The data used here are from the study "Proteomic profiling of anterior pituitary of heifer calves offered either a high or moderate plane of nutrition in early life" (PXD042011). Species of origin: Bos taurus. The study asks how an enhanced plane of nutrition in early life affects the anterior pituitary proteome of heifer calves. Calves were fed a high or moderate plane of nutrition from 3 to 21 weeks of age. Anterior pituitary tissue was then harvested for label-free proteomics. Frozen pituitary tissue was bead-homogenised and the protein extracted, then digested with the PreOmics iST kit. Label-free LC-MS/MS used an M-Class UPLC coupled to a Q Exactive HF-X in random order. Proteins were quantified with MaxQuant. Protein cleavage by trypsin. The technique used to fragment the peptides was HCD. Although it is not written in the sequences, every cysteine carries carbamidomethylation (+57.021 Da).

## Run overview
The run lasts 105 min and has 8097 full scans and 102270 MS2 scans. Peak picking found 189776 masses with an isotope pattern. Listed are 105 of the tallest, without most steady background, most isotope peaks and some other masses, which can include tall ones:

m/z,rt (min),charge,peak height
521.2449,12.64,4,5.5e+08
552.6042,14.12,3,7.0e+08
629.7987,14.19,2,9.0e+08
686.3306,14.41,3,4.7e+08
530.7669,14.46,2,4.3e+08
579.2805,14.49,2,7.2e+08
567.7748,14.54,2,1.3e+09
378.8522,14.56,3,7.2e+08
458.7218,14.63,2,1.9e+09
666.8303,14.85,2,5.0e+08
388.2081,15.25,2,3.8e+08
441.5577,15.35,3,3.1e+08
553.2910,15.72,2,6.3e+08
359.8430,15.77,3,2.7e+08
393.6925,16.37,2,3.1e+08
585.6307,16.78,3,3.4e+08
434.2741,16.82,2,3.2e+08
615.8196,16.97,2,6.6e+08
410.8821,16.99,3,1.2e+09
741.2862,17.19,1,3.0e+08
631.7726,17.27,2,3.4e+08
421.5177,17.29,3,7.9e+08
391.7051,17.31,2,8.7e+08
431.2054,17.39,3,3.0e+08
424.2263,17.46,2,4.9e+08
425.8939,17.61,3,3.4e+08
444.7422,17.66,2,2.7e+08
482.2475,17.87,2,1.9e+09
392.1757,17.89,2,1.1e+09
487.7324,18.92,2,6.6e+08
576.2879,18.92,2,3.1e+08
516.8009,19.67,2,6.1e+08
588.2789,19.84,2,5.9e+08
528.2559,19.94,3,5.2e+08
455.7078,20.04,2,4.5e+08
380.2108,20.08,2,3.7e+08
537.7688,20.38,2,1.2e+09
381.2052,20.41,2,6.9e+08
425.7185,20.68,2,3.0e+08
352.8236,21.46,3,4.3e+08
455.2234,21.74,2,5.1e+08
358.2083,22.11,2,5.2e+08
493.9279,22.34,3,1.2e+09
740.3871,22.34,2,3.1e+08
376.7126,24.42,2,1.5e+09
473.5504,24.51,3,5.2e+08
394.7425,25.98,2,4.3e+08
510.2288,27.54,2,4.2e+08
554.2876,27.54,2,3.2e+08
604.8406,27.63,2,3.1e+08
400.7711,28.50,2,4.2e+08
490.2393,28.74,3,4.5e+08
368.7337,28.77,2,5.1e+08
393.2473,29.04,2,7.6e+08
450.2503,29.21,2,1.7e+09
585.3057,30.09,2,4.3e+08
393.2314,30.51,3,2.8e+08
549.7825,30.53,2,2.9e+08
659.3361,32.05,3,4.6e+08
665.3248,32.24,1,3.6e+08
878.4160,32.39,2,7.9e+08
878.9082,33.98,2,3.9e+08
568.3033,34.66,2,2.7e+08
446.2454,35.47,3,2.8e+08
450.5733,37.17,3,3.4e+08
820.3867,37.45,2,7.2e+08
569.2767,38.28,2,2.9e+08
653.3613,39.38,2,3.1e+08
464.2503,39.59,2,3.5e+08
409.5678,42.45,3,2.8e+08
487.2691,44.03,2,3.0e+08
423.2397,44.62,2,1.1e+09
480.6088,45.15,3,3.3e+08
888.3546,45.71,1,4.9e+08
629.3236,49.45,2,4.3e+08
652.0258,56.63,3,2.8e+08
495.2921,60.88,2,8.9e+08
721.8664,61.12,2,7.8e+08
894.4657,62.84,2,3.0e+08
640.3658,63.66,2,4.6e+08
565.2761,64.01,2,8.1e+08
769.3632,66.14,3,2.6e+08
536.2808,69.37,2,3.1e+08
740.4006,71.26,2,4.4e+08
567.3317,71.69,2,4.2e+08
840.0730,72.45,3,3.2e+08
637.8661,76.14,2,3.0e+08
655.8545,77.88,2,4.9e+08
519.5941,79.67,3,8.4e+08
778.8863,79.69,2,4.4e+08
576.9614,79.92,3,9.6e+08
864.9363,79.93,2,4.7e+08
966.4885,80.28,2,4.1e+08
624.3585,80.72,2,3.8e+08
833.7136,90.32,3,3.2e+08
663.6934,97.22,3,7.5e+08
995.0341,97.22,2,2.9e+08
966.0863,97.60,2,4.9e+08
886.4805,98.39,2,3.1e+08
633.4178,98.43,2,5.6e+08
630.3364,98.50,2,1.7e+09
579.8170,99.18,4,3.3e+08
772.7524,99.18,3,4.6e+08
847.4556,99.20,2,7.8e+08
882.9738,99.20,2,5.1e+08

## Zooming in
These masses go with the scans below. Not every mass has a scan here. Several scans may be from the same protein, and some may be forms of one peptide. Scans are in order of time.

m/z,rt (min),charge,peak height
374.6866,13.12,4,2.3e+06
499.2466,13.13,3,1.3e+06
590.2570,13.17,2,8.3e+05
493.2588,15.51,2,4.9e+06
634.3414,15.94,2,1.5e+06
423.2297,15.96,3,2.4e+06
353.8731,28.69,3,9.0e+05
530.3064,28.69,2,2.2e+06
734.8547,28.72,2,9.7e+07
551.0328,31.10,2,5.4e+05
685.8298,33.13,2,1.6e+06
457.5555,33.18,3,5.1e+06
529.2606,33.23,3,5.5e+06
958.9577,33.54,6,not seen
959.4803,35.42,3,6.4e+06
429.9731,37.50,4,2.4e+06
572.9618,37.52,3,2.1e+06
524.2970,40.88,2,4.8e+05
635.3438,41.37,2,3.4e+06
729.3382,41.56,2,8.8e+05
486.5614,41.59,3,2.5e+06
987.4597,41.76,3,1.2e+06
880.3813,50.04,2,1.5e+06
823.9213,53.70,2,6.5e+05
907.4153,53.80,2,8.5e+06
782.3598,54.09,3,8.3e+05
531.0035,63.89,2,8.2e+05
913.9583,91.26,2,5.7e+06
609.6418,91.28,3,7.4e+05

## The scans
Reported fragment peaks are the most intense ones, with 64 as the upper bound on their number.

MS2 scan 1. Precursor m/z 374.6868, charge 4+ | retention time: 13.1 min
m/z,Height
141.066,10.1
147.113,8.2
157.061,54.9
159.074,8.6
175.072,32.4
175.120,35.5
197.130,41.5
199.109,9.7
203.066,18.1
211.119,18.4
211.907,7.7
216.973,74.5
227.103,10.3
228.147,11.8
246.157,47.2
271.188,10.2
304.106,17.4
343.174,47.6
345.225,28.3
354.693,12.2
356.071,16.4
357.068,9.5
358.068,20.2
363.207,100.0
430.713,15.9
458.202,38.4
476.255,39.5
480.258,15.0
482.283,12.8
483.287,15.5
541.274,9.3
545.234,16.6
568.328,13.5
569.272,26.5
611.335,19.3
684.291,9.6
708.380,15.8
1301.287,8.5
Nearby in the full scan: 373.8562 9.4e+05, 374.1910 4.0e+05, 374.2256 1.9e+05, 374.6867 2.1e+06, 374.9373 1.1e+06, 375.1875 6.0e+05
Assigned peaks: y1 +R (175.120) | y2 +A (246.157) | y6++ (363.207) | y8++ +PE (476.255) | b2 +SD (203.066) | b5 +ARD (545.234) | y2-H2O (228.147) | y5-NH3 (611.335) | y6-NH3 (708.380) | y6-NH3++ (354.693) | a2 (175.072) | DAR internal (343.174) | DARD internal (458.202) | EPPR internal (480.258)
Putative peptide: SDARDPEPPREAR - 90%
From: TMX4 protein (TMX4, A6H732)

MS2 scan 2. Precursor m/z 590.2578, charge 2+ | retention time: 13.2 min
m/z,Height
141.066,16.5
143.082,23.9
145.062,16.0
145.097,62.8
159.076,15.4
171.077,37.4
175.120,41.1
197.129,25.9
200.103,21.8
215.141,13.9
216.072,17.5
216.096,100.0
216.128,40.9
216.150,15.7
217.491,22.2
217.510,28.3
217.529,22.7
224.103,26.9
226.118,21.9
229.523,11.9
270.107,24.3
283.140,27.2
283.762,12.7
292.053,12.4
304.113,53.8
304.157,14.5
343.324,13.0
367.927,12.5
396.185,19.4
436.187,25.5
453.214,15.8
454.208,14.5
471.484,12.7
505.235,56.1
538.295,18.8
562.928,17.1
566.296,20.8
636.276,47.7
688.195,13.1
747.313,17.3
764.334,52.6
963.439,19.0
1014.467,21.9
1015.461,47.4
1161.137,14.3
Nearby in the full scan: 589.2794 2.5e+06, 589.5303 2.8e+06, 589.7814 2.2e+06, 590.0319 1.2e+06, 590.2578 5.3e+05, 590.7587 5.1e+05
Assigned peaks: y1 +R (175.120) | y2 +E (304.157) | y4 +SN (505.235) | y5 +M (636.276) | y6 +Q (764.334) | y8 +AQ (963.439) | y6-NH3 (747.313) | b3-H2O (270.107)
Putative peptide: ESAQQMSNER - 99%
From: Protein FAM177A1 (FAM177A1, A6QLZ5)

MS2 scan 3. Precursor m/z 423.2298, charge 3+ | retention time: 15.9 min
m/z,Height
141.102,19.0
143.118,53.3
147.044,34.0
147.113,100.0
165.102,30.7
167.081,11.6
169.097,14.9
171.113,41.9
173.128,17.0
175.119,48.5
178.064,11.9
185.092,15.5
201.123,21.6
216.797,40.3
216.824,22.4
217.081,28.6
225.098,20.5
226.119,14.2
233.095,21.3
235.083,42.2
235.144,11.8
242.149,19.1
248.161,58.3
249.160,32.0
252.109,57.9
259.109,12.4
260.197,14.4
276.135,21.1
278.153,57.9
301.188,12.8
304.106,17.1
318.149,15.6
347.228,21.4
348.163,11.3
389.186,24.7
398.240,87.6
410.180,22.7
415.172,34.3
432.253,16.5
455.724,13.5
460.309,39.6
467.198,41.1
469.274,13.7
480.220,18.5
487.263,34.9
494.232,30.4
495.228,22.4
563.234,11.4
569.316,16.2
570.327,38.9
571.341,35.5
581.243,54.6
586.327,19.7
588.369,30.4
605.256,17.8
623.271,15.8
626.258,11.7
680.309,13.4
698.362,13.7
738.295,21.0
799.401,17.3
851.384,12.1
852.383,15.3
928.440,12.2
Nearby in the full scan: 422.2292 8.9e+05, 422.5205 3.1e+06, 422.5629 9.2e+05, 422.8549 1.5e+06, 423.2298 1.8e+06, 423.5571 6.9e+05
Assigned peaks: y1 +K (147.113) | y2 +T (248.161) | y3 +V (347.228) | y4 +I (460.309) | y5 +Q (588.369) | b2 +HS (225.098) | b5 +AGG (410.180) | b6 +G (467.198) | b7 +N (581.243) | b8 +V (680.309) | y5-NH3 (571.341) | b7-H2O (563.234)
Putative peptide: HSAGGGNVQIVTK - 99%
From: Microtubule-associated protein (MAP2, A0A3Q1NAK9)

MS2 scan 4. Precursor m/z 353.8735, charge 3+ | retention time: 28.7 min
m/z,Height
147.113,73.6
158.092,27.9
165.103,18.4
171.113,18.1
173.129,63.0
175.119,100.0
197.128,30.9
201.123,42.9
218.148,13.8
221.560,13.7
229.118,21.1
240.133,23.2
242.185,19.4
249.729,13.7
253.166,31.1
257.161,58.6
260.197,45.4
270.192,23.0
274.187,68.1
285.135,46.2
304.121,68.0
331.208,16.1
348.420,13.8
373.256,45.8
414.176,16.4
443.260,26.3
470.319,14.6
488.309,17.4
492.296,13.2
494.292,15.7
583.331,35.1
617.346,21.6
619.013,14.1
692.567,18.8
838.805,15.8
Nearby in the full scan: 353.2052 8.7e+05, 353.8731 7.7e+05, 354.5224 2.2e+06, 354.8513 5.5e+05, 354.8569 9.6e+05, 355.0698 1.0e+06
Assigned peaks: y1 +K (147.113) | y2 +L (260.197) | y4 +DI (488.309) | y5 +E (617.346) | b2 +KQ (257.161) | b4 +SV (443.260) | y2-H2O (242.185) | b2-NH3 (240.133)
Putative peptide: KQSVEDILK - 85%; alternatively none of these - 15%
From: Phosphoglucomutase-1 (PGM1, Q08DP0)

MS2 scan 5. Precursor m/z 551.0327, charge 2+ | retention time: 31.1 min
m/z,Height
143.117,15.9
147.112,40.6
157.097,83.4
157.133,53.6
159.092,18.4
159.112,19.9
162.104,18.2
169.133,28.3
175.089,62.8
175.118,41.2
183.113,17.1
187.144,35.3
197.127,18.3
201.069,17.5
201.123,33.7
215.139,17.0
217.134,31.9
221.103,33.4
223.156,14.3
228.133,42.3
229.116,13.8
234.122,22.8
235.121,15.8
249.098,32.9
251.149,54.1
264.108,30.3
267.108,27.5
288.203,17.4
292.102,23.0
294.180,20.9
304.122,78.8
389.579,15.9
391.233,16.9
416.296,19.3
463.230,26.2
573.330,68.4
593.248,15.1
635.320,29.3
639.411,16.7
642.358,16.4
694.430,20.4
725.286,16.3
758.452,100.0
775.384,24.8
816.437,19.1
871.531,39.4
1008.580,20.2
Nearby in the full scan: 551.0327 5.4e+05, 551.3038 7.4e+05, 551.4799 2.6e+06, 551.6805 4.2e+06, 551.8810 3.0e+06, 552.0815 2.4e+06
Assigned peaks: no assignments
Putative peptide: no confident match

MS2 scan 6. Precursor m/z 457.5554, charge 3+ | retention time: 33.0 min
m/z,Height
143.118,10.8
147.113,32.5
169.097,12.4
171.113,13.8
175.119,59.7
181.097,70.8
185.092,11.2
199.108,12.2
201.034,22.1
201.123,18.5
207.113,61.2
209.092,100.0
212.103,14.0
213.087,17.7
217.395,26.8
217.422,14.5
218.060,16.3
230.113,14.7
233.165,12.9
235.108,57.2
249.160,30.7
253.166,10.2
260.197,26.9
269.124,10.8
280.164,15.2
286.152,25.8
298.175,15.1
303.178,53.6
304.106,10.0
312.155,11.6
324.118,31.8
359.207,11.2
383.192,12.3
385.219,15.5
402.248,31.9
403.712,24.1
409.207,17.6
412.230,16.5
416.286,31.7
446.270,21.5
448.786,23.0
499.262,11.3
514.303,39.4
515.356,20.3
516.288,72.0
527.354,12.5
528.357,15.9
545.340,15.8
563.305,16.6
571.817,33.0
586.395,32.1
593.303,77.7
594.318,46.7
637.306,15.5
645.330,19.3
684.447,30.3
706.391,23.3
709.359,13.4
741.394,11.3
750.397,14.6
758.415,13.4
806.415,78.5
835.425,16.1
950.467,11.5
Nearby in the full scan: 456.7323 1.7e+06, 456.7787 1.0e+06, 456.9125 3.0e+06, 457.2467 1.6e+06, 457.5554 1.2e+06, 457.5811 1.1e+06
Assigned peaks: y1 +K (147.113) | y5 (709.359) | y6 +P (806.415) | y6++ (403.712) | b2 +GC (218.060)
Putative peptide: GCSFLPDQYRK - 90%
From: Prosaposin (PSAP, P26779)
Likely interfering peptide: EPDLRLENVQR (3+, m/z 456.91): y1 (175.119) | y2 (303.178) | y3 (402.248) | y4 (516.288) | y5 (645.330) | y6 (758.415)

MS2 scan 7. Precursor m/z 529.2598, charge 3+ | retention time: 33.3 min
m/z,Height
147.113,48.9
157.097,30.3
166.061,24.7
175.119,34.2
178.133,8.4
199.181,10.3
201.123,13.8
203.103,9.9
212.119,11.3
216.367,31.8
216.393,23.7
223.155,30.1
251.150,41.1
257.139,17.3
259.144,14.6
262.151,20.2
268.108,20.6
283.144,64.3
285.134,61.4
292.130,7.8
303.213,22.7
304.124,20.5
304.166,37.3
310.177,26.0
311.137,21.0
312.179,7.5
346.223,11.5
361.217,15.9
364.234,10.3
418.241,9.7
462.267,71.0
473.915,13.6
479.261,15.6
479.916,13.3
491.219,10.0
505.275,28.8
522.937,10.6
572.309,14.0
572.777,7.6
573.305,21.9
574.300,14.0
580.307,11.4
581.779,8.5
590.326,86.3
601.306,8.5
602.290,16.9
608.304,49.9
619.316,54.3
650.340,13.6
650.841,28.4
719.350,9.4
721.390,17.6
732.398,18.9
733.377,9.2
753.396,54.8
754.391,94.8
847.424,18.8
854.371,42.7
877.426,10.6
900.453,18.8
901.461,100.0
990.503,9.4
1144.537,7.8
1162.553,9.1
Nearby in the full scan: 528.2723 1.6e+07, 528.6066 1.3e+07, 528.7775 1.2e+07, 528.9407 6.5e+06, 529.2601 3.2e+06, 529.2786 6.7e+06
Assigned peaks: y1 +K (147.113) | y2 +R (303.213) | y3 +D (418.241) | y4 +S (505.275) | y5 +N (619.316) | y6 +L (732.398) | y7 +D (847.424) | b2 +HL (251.150) | b3 +I (364.234) | b4 +D (479.261) | b5 +E (608.304) | b7 +MD (854.371) | y5-H2O (601.306) | y5-NH3 (602.290) | b3-H2O (346.223) | a2 (223.155) | a5 (580.307)
Putative peptide: HLIDEMDLNSDRK - 99%
From: Reticulocalbin-2 (RCN2, Q0VCQ9)
Likely interfering peptide: GVFYQTVSR (2+, m/z 528.78): b2 (157.097) | y1 (175.119) | y2 (262.151) | b3 (304.166) | y3 (361.217) | y4 (462.267) | y5 (590.326) | y7 (900.453)

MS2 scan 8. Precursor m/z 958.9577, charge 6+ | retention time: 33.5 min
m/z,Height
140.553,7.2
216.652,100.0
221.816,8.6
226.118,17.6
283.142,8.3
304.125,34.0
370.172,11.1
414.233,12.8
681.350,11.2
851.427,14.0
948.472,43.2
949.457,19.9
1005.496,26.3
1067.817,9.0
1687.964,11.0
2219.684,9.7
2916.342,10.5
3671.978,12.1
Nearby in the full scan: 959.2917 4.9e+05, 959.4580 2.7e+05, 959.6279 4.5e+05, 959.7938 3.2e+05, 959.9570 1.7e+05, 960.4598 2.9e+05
Assigned peaks: no assignments
Putative peptide: unidentified

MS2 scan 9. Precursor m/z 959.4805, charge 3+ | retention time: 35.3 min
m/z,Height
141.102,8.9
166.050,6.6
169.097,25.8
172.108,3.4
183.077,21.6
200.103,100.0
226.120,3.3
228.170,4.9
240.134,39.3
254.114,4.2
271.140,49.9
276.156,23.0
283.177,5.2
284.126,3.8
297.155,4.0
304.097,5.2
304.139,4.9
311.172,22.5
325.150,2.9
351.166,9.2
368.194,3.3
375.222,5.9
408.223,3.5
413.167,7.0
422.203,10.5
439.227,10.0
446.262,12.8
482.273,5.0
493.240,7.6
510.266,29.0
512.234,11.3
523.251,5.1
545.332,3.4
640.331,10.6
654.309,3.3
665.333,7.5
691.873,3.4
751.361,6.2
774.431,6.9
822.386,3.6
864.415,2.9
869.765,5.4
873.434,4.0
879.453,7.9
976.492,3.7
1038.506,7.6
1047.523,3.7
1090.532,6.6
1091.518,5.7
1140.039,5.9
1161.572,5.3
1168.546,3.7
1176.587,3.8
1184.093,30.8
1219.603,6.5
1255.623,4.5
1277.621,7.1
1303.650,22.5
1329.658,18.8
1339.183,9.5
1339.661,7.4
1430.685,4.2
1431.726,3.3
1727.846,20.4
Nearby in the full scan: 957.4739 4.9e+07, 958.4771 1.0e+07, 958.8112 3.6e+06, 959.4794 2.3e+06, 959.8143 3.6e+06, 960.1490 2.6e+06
Assigned peaks: y2 +KE (276.156) | y3 +V (375.222) | y4 +A (446.262) | y5 +V (545.332) | y7 +QT (774.431) | y9 +SD (976.492) | y10 +N (1090.532) | y11 +A (1161.572) | y13 +PA (1329.658) | y13++ (665.333) | y14 +T (1430.685) | y17 +PAE (1727.846) | y17++ (864.415) | y23++ (1184.093) | y24++ +A (1219.603) | y26++ +PA (1303.650) | y27++ +A (1339.183) | b2 +AQ (200.103) | b3 +A (271.140) | b4 +P (368.194) | b5 +A (439.227) | b6 +A (510.266) | y21-NH3++ (1091.518) | b2-NH3 (183.077) | b3-NH3 (254.114) | b4-NH3 (351.166) | b5-NH3 (422.203) | b6-NH3 (493.240) | a2 (172.108) | a6 (482.273) | AP-CO internal (141.102) | AP internal (169.097) | VK internal (228.170) | APA internal (240.134) | PAD internal (284.126) | QAP internal (297.155) | APAA internal (311.172) | PAAPA internal (408.223) | PADE internal (413.167) | PADEV internal (512.234) | PAAPAD internal (523.251) | PADEVK internal (640.331)
Putative peptide: AQAPAAPADEVKPAETPAANSDQTVAVKE - 99%
From: Brain acid soluble protein 1 (BASP1, P80724)

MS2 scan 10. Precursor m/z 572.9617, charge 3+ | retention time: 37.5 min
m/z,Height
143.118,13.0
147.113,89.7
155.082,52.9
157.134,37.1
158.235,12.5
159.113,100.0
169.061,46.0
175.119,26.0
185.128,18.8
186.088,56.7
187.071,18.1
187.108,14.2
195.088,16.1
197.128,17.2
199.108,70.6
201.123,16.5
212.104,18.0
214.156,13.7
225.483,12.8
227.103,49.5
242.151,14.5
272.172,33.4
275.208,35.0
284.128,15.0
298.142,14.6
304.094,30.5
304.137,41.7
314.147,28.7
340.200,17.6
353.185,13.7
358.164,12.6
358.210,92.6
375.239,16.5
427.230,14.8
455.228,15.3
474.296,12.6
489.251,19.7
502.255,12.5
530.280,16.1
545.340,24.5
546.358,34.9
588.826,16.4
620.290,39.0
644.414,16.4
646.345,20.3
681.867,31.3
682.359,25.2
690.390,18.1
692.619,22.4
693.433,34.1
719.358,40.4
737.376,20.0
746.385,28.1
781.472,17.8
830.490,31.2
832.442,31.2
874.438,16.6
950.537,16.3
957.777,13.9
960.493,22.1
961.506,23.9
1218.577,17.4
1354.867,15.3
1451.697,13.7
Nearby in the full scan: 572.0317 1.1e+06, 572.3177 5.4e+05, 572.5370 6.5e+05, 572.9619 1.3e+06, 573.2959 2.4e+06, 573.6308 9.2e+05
Assigned peaks: y1 +K (147.113) | y2 +K (275.208) | y5 +TGI (546.358) | y6 +F (693.433) | y7 +H (830.490) | y10++ +AQF (588.826) | y11++ +D (646.345) | y12++ +A (681.867) | y13++ +E (746.385) | y14+++ +P (530.280) | y13-H2O++ (737.376)
Putative peptide: AGPEADAQFHFTGIKK - 99%
From: ATP synthase F(0) complex subunit k, mitochondrial (ATP5MK, Q3ZBI7)

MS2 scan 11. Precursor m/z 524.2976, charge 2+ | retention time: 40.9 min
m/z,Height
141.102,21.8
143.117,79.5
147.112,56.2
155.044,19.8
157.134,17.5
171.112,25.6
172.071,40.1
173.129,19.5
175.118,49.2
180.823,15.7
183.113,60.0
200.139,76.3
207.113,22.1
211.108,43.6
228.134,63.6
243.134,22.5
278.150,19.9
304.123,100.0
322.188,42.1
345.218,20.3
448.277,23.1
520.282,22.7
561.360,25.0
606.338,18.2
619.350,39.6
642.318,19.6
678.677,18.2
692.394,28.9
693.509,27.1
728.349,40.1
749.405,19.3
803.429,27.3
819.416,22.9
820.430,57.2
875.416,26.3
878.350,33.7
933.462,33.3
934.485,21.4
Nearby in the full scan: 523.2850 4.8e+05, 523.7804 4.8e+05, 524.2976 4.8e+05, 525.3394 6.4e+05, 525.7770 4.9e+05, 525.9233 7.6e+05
Assigned peaks: y1 +K (147.112) | y4 +TSL (448.277) | y5 +I (561.360) | y6 +M (692.394) | b2 +LN (228.134) | y7-NH3 (803.429) | b2-NH3 (211.108) | a2 (200.139)
Putative peptide: LNQMITSLK - 99%
From: Tripartite motif containing 4 (TRIM4, A0A3Q1LVT3)

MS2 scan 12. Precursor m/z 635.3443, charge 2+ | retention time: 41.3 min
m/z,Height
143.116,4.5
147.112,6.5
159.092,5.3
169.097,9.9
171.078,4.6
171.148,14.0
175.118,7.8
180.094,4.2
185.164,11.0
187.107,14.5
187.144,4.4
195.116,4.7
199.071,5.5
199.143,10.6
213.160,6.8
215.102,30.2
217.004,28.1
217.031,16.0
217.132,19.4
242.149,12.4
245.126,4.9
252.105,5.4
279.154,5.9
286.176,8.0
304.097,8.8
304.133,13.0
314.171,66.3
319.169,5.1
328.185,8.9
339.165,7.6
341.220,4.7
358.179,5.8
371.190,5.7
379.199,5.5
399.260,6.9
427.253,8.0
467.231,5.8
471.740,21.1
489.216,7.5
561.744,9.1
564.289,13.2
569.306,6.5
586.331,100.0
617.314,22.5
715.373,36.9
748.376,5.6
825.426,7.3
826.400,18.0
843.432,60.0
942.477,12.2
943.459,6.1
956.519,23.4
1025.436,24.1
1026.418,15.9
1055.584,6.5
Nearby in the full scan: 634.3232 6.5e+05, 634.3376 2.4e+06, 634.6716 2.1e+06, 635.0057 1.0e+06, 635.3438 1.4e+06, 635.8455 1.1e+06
Assigned peaks: y1 +R (175.118) | y3 +SG (319.169) | y6 +PGL (586.331) | y7 +E (715.373) | y8 +Q (843.432) | y9 +I (956.519) | y10 +V (1055.584) | b2 +VD (215.102) | b3 +V (314.171) | b4 +I (427.253) | y6-NH3 (569.306) | y8-H2O (825.426) | y8-NH3 (826.400) | a2 (187.107) | a3 (286.176) | a4 (399.260) | VI-CO internal (185.164) | VI internal (213.160) | IQ internal (242.149) | DVI internal (328.185) | VIQ internal (341.220) | IQE internal (371.190)
Putative peptide: VDVIQEPGLSGR - 99%
From: TMX4 protein (TMX4, A6H732)

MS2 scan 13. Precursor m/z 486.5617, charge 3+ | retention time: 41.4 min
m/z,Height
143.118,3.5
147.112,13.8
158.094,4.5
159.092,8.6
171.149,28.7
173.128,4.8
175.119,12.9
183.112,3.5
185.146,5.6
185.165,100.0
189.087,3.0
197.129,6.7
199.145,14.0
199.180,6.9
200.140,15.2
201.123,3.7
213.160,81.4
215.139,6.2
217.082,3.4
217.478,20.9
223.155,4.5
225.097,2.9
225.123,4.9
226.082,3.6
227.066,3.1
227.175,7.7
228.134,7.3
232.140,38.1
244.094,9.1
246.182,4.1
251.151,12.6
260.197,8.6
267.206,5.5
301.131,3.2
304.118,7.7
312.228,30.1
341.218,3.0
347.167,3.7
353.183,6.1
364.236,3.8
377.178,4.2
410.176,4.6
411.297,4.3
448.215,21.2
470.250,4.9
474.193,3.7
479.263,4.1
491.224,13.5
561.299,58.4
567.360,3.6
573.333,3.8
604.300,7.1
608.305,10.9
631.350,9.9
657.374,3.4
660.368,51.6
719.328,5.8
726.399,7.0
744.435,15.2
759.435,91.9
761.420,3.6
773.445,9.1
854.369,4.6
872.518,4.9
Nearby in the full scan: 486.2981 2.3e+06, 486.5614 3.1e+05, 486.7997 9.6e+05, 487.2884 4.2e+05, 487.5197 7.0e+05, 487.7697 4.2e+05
Compared with scan 7, this peptide measures about 128.09 Da lighter. The peaks in common include scan 7's b2, b3, b4, b5 and b7. Moved by the same mass: that scan's y2 to 175.119 (y1 here), y4 to 377.178 (y3 here), y5 to 491.224 (y4 here), y6 to 604.300 (y5 here), y7 to 719.328 (y6 here).
Assigned peaks: y1 +R (175.119) | y3 +SD (377.178) | y4 +N (491.224) | y5 +L (604.300) | y6 +D (719.328) | b2 +HL (251.151) | b3 +I (364.236) | b4 +D (479.263) | b5 +E (608.305) | b7 +MD (854.369) | y1-NH3 (158.094) | y4-NH3 (474.193) | a2 (223.155)
Putative peptide: HLIDEMDLNSDR - 90%
From: Reticulocalbin-2 (RCN2, Q0VCQ9)
Likely interfering peptide: VIVVITDGR (2+, m/z 486.30): b2 (213.160) | y2 (232.140) | b3 (312.228) | y3 (347.167) | b4 (411.297) | y4 (448.215) | y5 (561.299) | y6 (660.368) | y7 (759.435) | y8 (872.518)

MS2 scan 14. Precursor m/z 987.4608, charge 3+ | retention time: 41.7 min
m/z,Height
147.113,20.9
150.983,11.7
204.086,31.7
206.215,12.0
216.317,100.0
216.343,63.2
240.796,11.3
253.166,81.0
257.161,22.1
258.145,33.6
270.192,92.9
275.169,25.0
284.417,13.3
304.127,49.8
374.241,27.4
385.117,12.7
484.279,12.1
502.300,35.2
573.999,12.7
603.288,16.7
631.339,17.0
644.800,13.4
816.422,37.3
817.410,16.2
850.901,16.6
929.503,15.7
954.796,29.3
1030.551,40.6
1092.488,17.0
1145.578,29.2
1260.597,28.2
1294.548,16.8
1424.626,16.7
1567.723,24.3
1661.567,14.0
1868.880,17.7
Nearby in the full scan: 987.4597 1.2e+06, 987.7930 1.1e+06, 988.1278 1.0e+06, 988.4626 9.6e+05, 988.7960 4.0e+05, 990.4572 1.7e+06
Assigned peaks: y1 +K (147.113) | y2 +Q (275.169) | y3 +V (374.241) | y4 +Q (502.300) | y5 +E (631.339) | y7 +NA (816.422) | y8 +L (929.503) | y9 +T (1030.551) | y10 +D (1145.578) | y11 +D (1260.597) | y14 +GSY (1567.723) | y17 +LTS (1868.880) | b2 +LR (270.192) | b9 (1092.488) | b10++ +L (603.288) | y2-H2O (257.161) | y2-NH3 (258.145) | b2-NH3 (253.166) | b11-H2O++ (644.800) | parent-H3PO4+++ (954.796)
Putative peptide: LRPSRS[+79.9663]AEDLTSGSYDDTLNAEQVQK - 35%; alternatively LRPS[+79.9663]RSAEDLTSGSYDDTLNAEQVQK - 25%; alternatively none of these - 40%
From: Armadillo repeat containing 10 (ARMC10, A0ABI0NM64), if the peptide is right

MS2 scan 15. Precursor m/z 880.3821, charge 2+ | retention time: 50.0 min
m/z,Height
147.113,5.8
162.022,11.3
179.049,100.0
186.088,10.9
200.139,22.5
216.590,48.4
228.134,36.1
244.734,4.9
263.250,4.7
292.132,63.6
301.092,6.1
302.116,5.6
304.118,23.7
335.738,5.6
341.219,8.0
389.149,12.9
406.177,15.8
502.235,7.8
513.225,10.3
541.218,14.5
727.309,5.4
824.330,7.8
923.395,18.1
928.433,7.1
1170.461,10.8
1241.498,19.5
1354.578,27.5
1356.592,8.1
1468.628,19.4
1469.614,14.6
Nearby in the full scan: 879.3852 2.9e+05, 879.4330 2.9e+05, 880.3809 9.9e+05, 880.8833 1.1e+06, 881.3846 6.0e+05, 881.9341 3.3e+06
Assigned peaks: y1 +C (179.049) | y2 +L (292.132) | y3 +N (406.177) | y12 (1356.592) | b2 +GQ (186.088) | b5 +MSH (541.218) | b8 +PGE (824.330) | b9 +V (923.395) | b11 +CS (1170.461) | b12 +A (1241.498) | b13 +L (1354.578) | b14 +N (1468.628) | y3-NH3 (389.149) | y4-NH3 (502.235) | a5 (513.225) | LN-CO internal (200.139) | LN internal (228.134) | LNL internal (341.219)
Putative peptide: GQMSHPGEVCSALNLC - 99%
From: Prosaposin (PSAP, P26779)

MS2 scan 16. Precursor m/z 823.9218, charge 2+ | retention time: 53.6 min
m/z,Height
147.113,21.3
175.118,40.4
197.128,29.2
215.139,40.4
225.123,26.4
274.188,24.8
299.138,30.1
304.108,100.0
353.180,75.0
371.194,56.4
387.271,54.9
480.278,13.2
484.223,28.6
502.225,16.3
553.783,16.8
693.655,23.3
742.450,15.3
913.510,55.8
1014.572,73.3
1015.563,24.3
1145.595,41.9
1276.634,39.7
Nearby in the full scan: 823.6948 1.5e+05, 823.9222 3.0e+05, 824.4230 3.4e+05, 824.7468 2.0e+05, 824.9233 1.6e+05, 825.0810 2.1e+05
Assigned peaks: y1 +R (175.118) | y2 +V (274.188) | y3 +L (387.271) | y6 +QQV (742.450) | y8 +GN (913.510) | y9 +T (1014.572) | y10 +M (1145.595) | y11 +M (1276.634) | b3 +EIQ (371.194) | b4 +M (502.225) | b2-H2O (225.123) | b3-H2O (353.180) | b4-H2O (484.223) | a2 (215.139)
Putative peptide: EIQMMTGNQQVLVR - 99%
From: NADP-retinol dehydrogenase (RDH11, A0AAA9T8I6)

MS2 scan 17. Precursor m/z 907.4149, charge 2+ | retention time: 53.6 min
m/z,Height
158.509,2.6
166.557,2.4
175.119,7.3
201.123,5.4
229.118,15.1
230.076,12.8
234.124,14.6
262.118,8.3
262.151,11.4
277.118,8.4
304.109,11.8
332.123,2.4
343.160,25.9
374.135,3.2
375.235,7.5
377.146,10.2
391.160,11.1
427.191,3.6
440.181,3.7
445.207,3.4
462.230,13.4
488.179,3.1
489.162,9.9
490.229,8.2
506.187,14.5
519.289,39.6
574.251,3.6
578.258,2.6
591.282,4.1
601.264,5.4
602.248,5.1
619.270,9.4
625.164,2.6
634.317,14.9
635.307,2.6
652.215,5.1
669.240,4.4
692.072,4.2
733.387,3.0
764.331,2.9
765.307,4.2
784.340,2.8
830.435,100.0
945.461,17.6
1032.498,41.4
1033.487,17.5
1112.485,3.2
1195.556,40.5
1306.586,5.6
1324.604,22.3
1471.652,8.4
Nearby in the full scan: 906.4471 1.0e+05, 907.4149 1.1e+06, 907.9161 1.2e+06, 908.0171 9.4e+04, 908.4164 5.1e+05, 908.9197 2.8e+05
Assigned peaks: y1 +R (175.119) | y2 +S (262.151) | y3 +I (375.235) | y5 +GS (519.289) | y6 +D (634.317) | y7 +V (733.387) | y8 +P (830.435) | y9 +D (945.461) | y10 +S (1032.498) | y11 +Y (1195.556) | y12 +E (1324.604) | b2 +ID (229.118) | b3 +N (343.160) | b4 +F (490.229) | b5 +E (619.270) | y12-H2O (1306.586) | b5-H2O (601.264) | b5-NH3 (602.248) | b6-H2O (764.331) | b6-NH3 (765.307) | a2 (201.123) | DN internal (230.076) | NF-CO internal (234.124) | NF internal (262.118) | FE internal (277.118) | DNF internal (377.146) | NFE internal (391.160) | FEY internal (440.181) | DNFE internal (506.187)
Putative peptide: IDNFEYSDPVDGSISR - 99%
From: Phosphoglucomutase-1 (PGM1, Q08DP0)

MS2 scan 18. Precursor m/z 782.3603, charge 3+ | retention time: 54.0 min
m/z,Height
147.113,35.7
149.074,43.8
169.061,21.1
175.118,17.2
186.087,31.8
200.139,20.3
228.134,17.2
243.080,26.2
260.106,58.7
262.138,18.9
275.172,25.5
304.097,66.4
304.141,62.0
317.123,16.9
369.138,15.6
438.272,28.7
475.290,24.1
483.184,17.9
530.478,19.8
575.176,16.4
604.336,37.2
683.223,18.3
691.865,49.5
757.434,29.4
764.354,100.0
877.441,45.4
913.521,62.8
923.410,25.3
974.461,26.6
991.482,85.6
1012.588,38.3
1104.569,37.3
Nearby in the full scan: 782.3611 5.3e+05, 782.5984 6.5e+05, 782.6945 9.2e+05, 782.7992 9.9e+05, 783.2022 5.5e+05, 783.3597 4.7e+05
Compared with scan 15, the neutral mass is about 585.31 Da heavier. Recurring here: that scan's b2 and b9. Shifted by that mass: that scan's y1 to 764.354 (y6 here), y2 to 877.441 (y7 here), y3 to 991.482 (y8 here).
Assigned peaks: y1 +K (147.113) | y2 +Q (275.172) | y4 +SL (475.290) | y5 +E (604.336) | y6 +C (764.354) | y7 +L (877.441) | y8 +N (991.482) | y9 +L (1104.569) | b2 +GQ (186.087) | b3 +M (317.123) | b9 (923.410) | y8-NH3 (974.461) | b2-NH3 (169.061) | LN-CO internal (200.139) | LN internal (228.134) | QM internal (260.106)
Putative peptide: GQMSHPGEVCSALNLCESLQK - 99%
From: Prosaposin (PSAP, P26779)

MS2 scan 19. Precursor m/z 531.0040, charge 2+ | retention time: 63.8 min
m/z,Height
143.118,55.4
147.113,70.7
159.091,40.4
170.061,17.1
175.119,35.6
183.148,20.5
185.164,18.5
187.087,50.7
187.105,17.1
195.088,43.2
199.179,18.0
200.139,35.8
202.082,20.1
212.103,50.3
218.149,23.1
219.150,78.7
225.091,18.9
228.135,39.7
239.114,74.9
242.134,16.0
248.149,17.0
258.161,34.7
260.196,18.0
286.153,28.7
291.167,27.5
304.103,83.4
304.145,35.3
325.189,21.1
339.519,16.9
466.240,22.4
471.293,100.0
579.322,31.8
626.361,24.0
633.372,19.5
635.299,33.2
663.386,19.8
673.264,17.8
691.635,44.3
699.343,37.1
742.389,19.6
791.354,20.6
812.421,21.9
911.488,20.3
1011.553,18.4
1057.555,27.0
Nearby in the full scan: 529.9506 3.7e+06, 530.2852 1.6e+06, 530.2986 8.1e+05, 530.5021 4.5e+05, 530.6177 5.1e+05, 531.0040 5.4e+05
Assigned peaks: no assignments
Putative peptide: no reliable match

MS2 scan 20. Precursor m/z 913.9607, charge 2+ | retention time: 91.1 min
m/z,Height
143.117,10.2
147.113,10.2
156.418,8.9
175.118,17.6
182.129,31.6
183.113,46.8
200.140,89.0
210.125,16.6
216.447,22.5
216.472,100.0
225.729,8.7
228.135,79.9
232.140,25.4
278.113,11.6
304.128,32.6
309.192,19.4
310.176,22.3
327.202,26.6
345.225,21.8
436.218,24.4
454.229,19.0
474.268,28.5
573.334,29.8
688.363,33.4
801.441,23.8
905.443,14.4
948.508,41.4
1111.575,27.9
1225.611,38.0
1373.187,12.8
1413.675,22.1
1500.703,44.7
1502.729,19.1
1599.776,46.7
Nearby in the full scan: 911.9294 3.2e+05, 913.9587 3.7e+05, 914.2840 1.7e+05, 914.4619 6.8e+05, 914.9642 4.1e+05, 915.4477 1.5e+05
Assigned peaks: y1 +R (175.118) | y2 +G (232.140) | y3 +L (345.225) | y4 +E (474.268) | y5 +V (573.334) | y6 +D (688.363) | y7 +L (801.441) | y8 +F (948.508) | y9 +Y (1111.575) | y10 +N (1225.611) | y12 +GM (1413.675) | y13 +S (1500.703) | y14 +V (1599.776) | b2 +QV (228.135) | b3 +V (327.202) | b2-H2O (210.125) | b3-H2O (309.192) | b3-NH3 (310.176) | b5-NH3 (454.229) | a2 (200.140) | parent-NH3++ (905.443) | NY internal (278.113)
Putative peptide: QVVSGMNYFLDVELGR - 99%
From: Cystatin-C (CST3, P01035)

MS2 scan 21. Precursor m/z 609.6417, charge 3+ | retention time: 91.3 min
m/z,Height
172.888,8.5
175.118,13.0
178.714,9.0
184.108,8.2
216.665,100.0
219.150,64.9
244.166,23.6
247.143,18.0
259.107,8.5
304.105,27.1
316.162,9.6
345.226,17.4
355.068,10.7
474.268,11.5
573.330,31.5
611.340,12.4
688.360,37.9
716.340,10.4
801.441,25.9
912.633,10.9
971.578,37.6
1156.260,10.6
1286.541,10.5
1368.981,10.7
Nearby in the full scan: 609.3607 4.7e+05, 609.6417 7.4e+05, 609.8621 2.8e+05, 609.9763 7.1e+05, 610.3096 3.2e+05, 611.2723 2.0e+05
The same neutral mass as scan 20, in a different charge state and at about the same time. Recurring here: that scan's y1, y3, y4, y5, y6 and y7.
Assigned peaks: y1 +R (175.118) | y3 +LG (345.226) | y4 +E (474.268) | y5 +V (573.330) | y6 +D (688.360) | y7 +L (801.441) | b7 (716.340)
Putative peptide: QVVSGMNYFLDVELGR - 90%
From: Cystatin-C (CST3, P01035)

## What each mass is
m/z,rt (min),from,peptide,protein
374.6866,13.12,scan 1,SDARDPEPPREAR,TMX4
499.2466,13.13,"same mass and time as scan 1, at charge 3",SDARDPEPPREAR,TMX4
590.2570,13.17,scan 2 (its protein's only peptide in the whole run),ESAQQMSNER,FAM177A1 (rests on one peptide)
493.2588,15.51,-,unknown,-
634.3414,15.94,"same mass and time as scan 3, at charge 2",HSAGGGNVQIVTK,MAP2
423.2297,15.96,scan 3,HSAGGGNVQIVTK,MAP2
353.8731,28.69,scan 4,KQSVEDILK,PGM1
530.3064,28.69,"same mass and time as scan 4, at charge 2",KQSVEDILK,PGM1
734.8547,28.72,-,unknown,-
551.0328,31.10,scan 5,unknown,-
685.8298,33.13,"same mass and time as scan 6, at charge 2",GCSFLPDQYRK,PSAP
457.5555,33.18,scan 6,GCSFLPDQYRK,PSAP
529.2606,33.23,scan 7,HLIDEMDLNSDRK,RCN2
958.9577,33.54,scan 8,unknown,-
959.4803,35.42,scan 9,AQAPAAPADEVKPAETPAANSDQTVAVKE,BASP1
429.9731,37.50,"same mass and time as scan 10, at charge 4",AGPEADAQFHFTGIKK,ATP5MK
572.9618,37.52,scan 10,AGPEADAQFHFTGIKK,ATP5MK
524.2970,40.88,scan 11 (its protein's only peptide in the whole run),LNQMITSLK,TRIM4 (rests on one peptide)
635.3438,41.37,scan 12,VDVIQEPGLSGR,TMX4
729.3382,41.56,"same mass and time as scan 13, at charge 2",HLIDEMDLNSDR,RCN2
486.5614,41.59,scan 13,HLIDEMDLNSDR,RCN2
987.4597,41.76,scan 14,LRPSRS[+79.9663]AEDLTSGSYDDTLNAEQVQK (only a guess),"ARMC10, if the peptide is right"
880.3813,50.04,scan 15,GQMSHPGEVCSALNLC,PSAP
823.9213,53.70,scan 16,EIQMMTGNQQVLVR,RDH11
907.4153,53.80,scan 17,IDNFEYSDPVDGSISR,PGM1
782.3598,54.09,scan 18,GQMSHPGEVCSALNLCESLQK,PSAP
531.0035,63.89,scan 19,unknown,-
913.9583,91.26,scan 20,QVVSGMNYFLDVELGR,CST3
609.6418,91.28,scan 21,QVVSGMNYFLDVELGR,CST3

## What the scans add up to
- Scans 1 and 12: 2 peptides of TMX4 protein (TMX4, A6H732). These scans cover residues 92-103 and 294-306 of its 348 residues.
- Scans 4 and 17: 2 peptides of Phosphoglucomutase-1 (PGM1, Q08DP0). These scans cover residues 406-414 and 471-486 of its 562 residues.
- Scans 6, 15 and 18: 3 peptides of Prosaposin (PSAP, P26779). These scans cover residues 123-143 and 440-450 of its 525 residues.
- Scans 7 and 13: 2 peptides of Reticulocalbin-2 (RCN2, Q0VCQ9). These scans cover residues 270-282 of its 317 residues.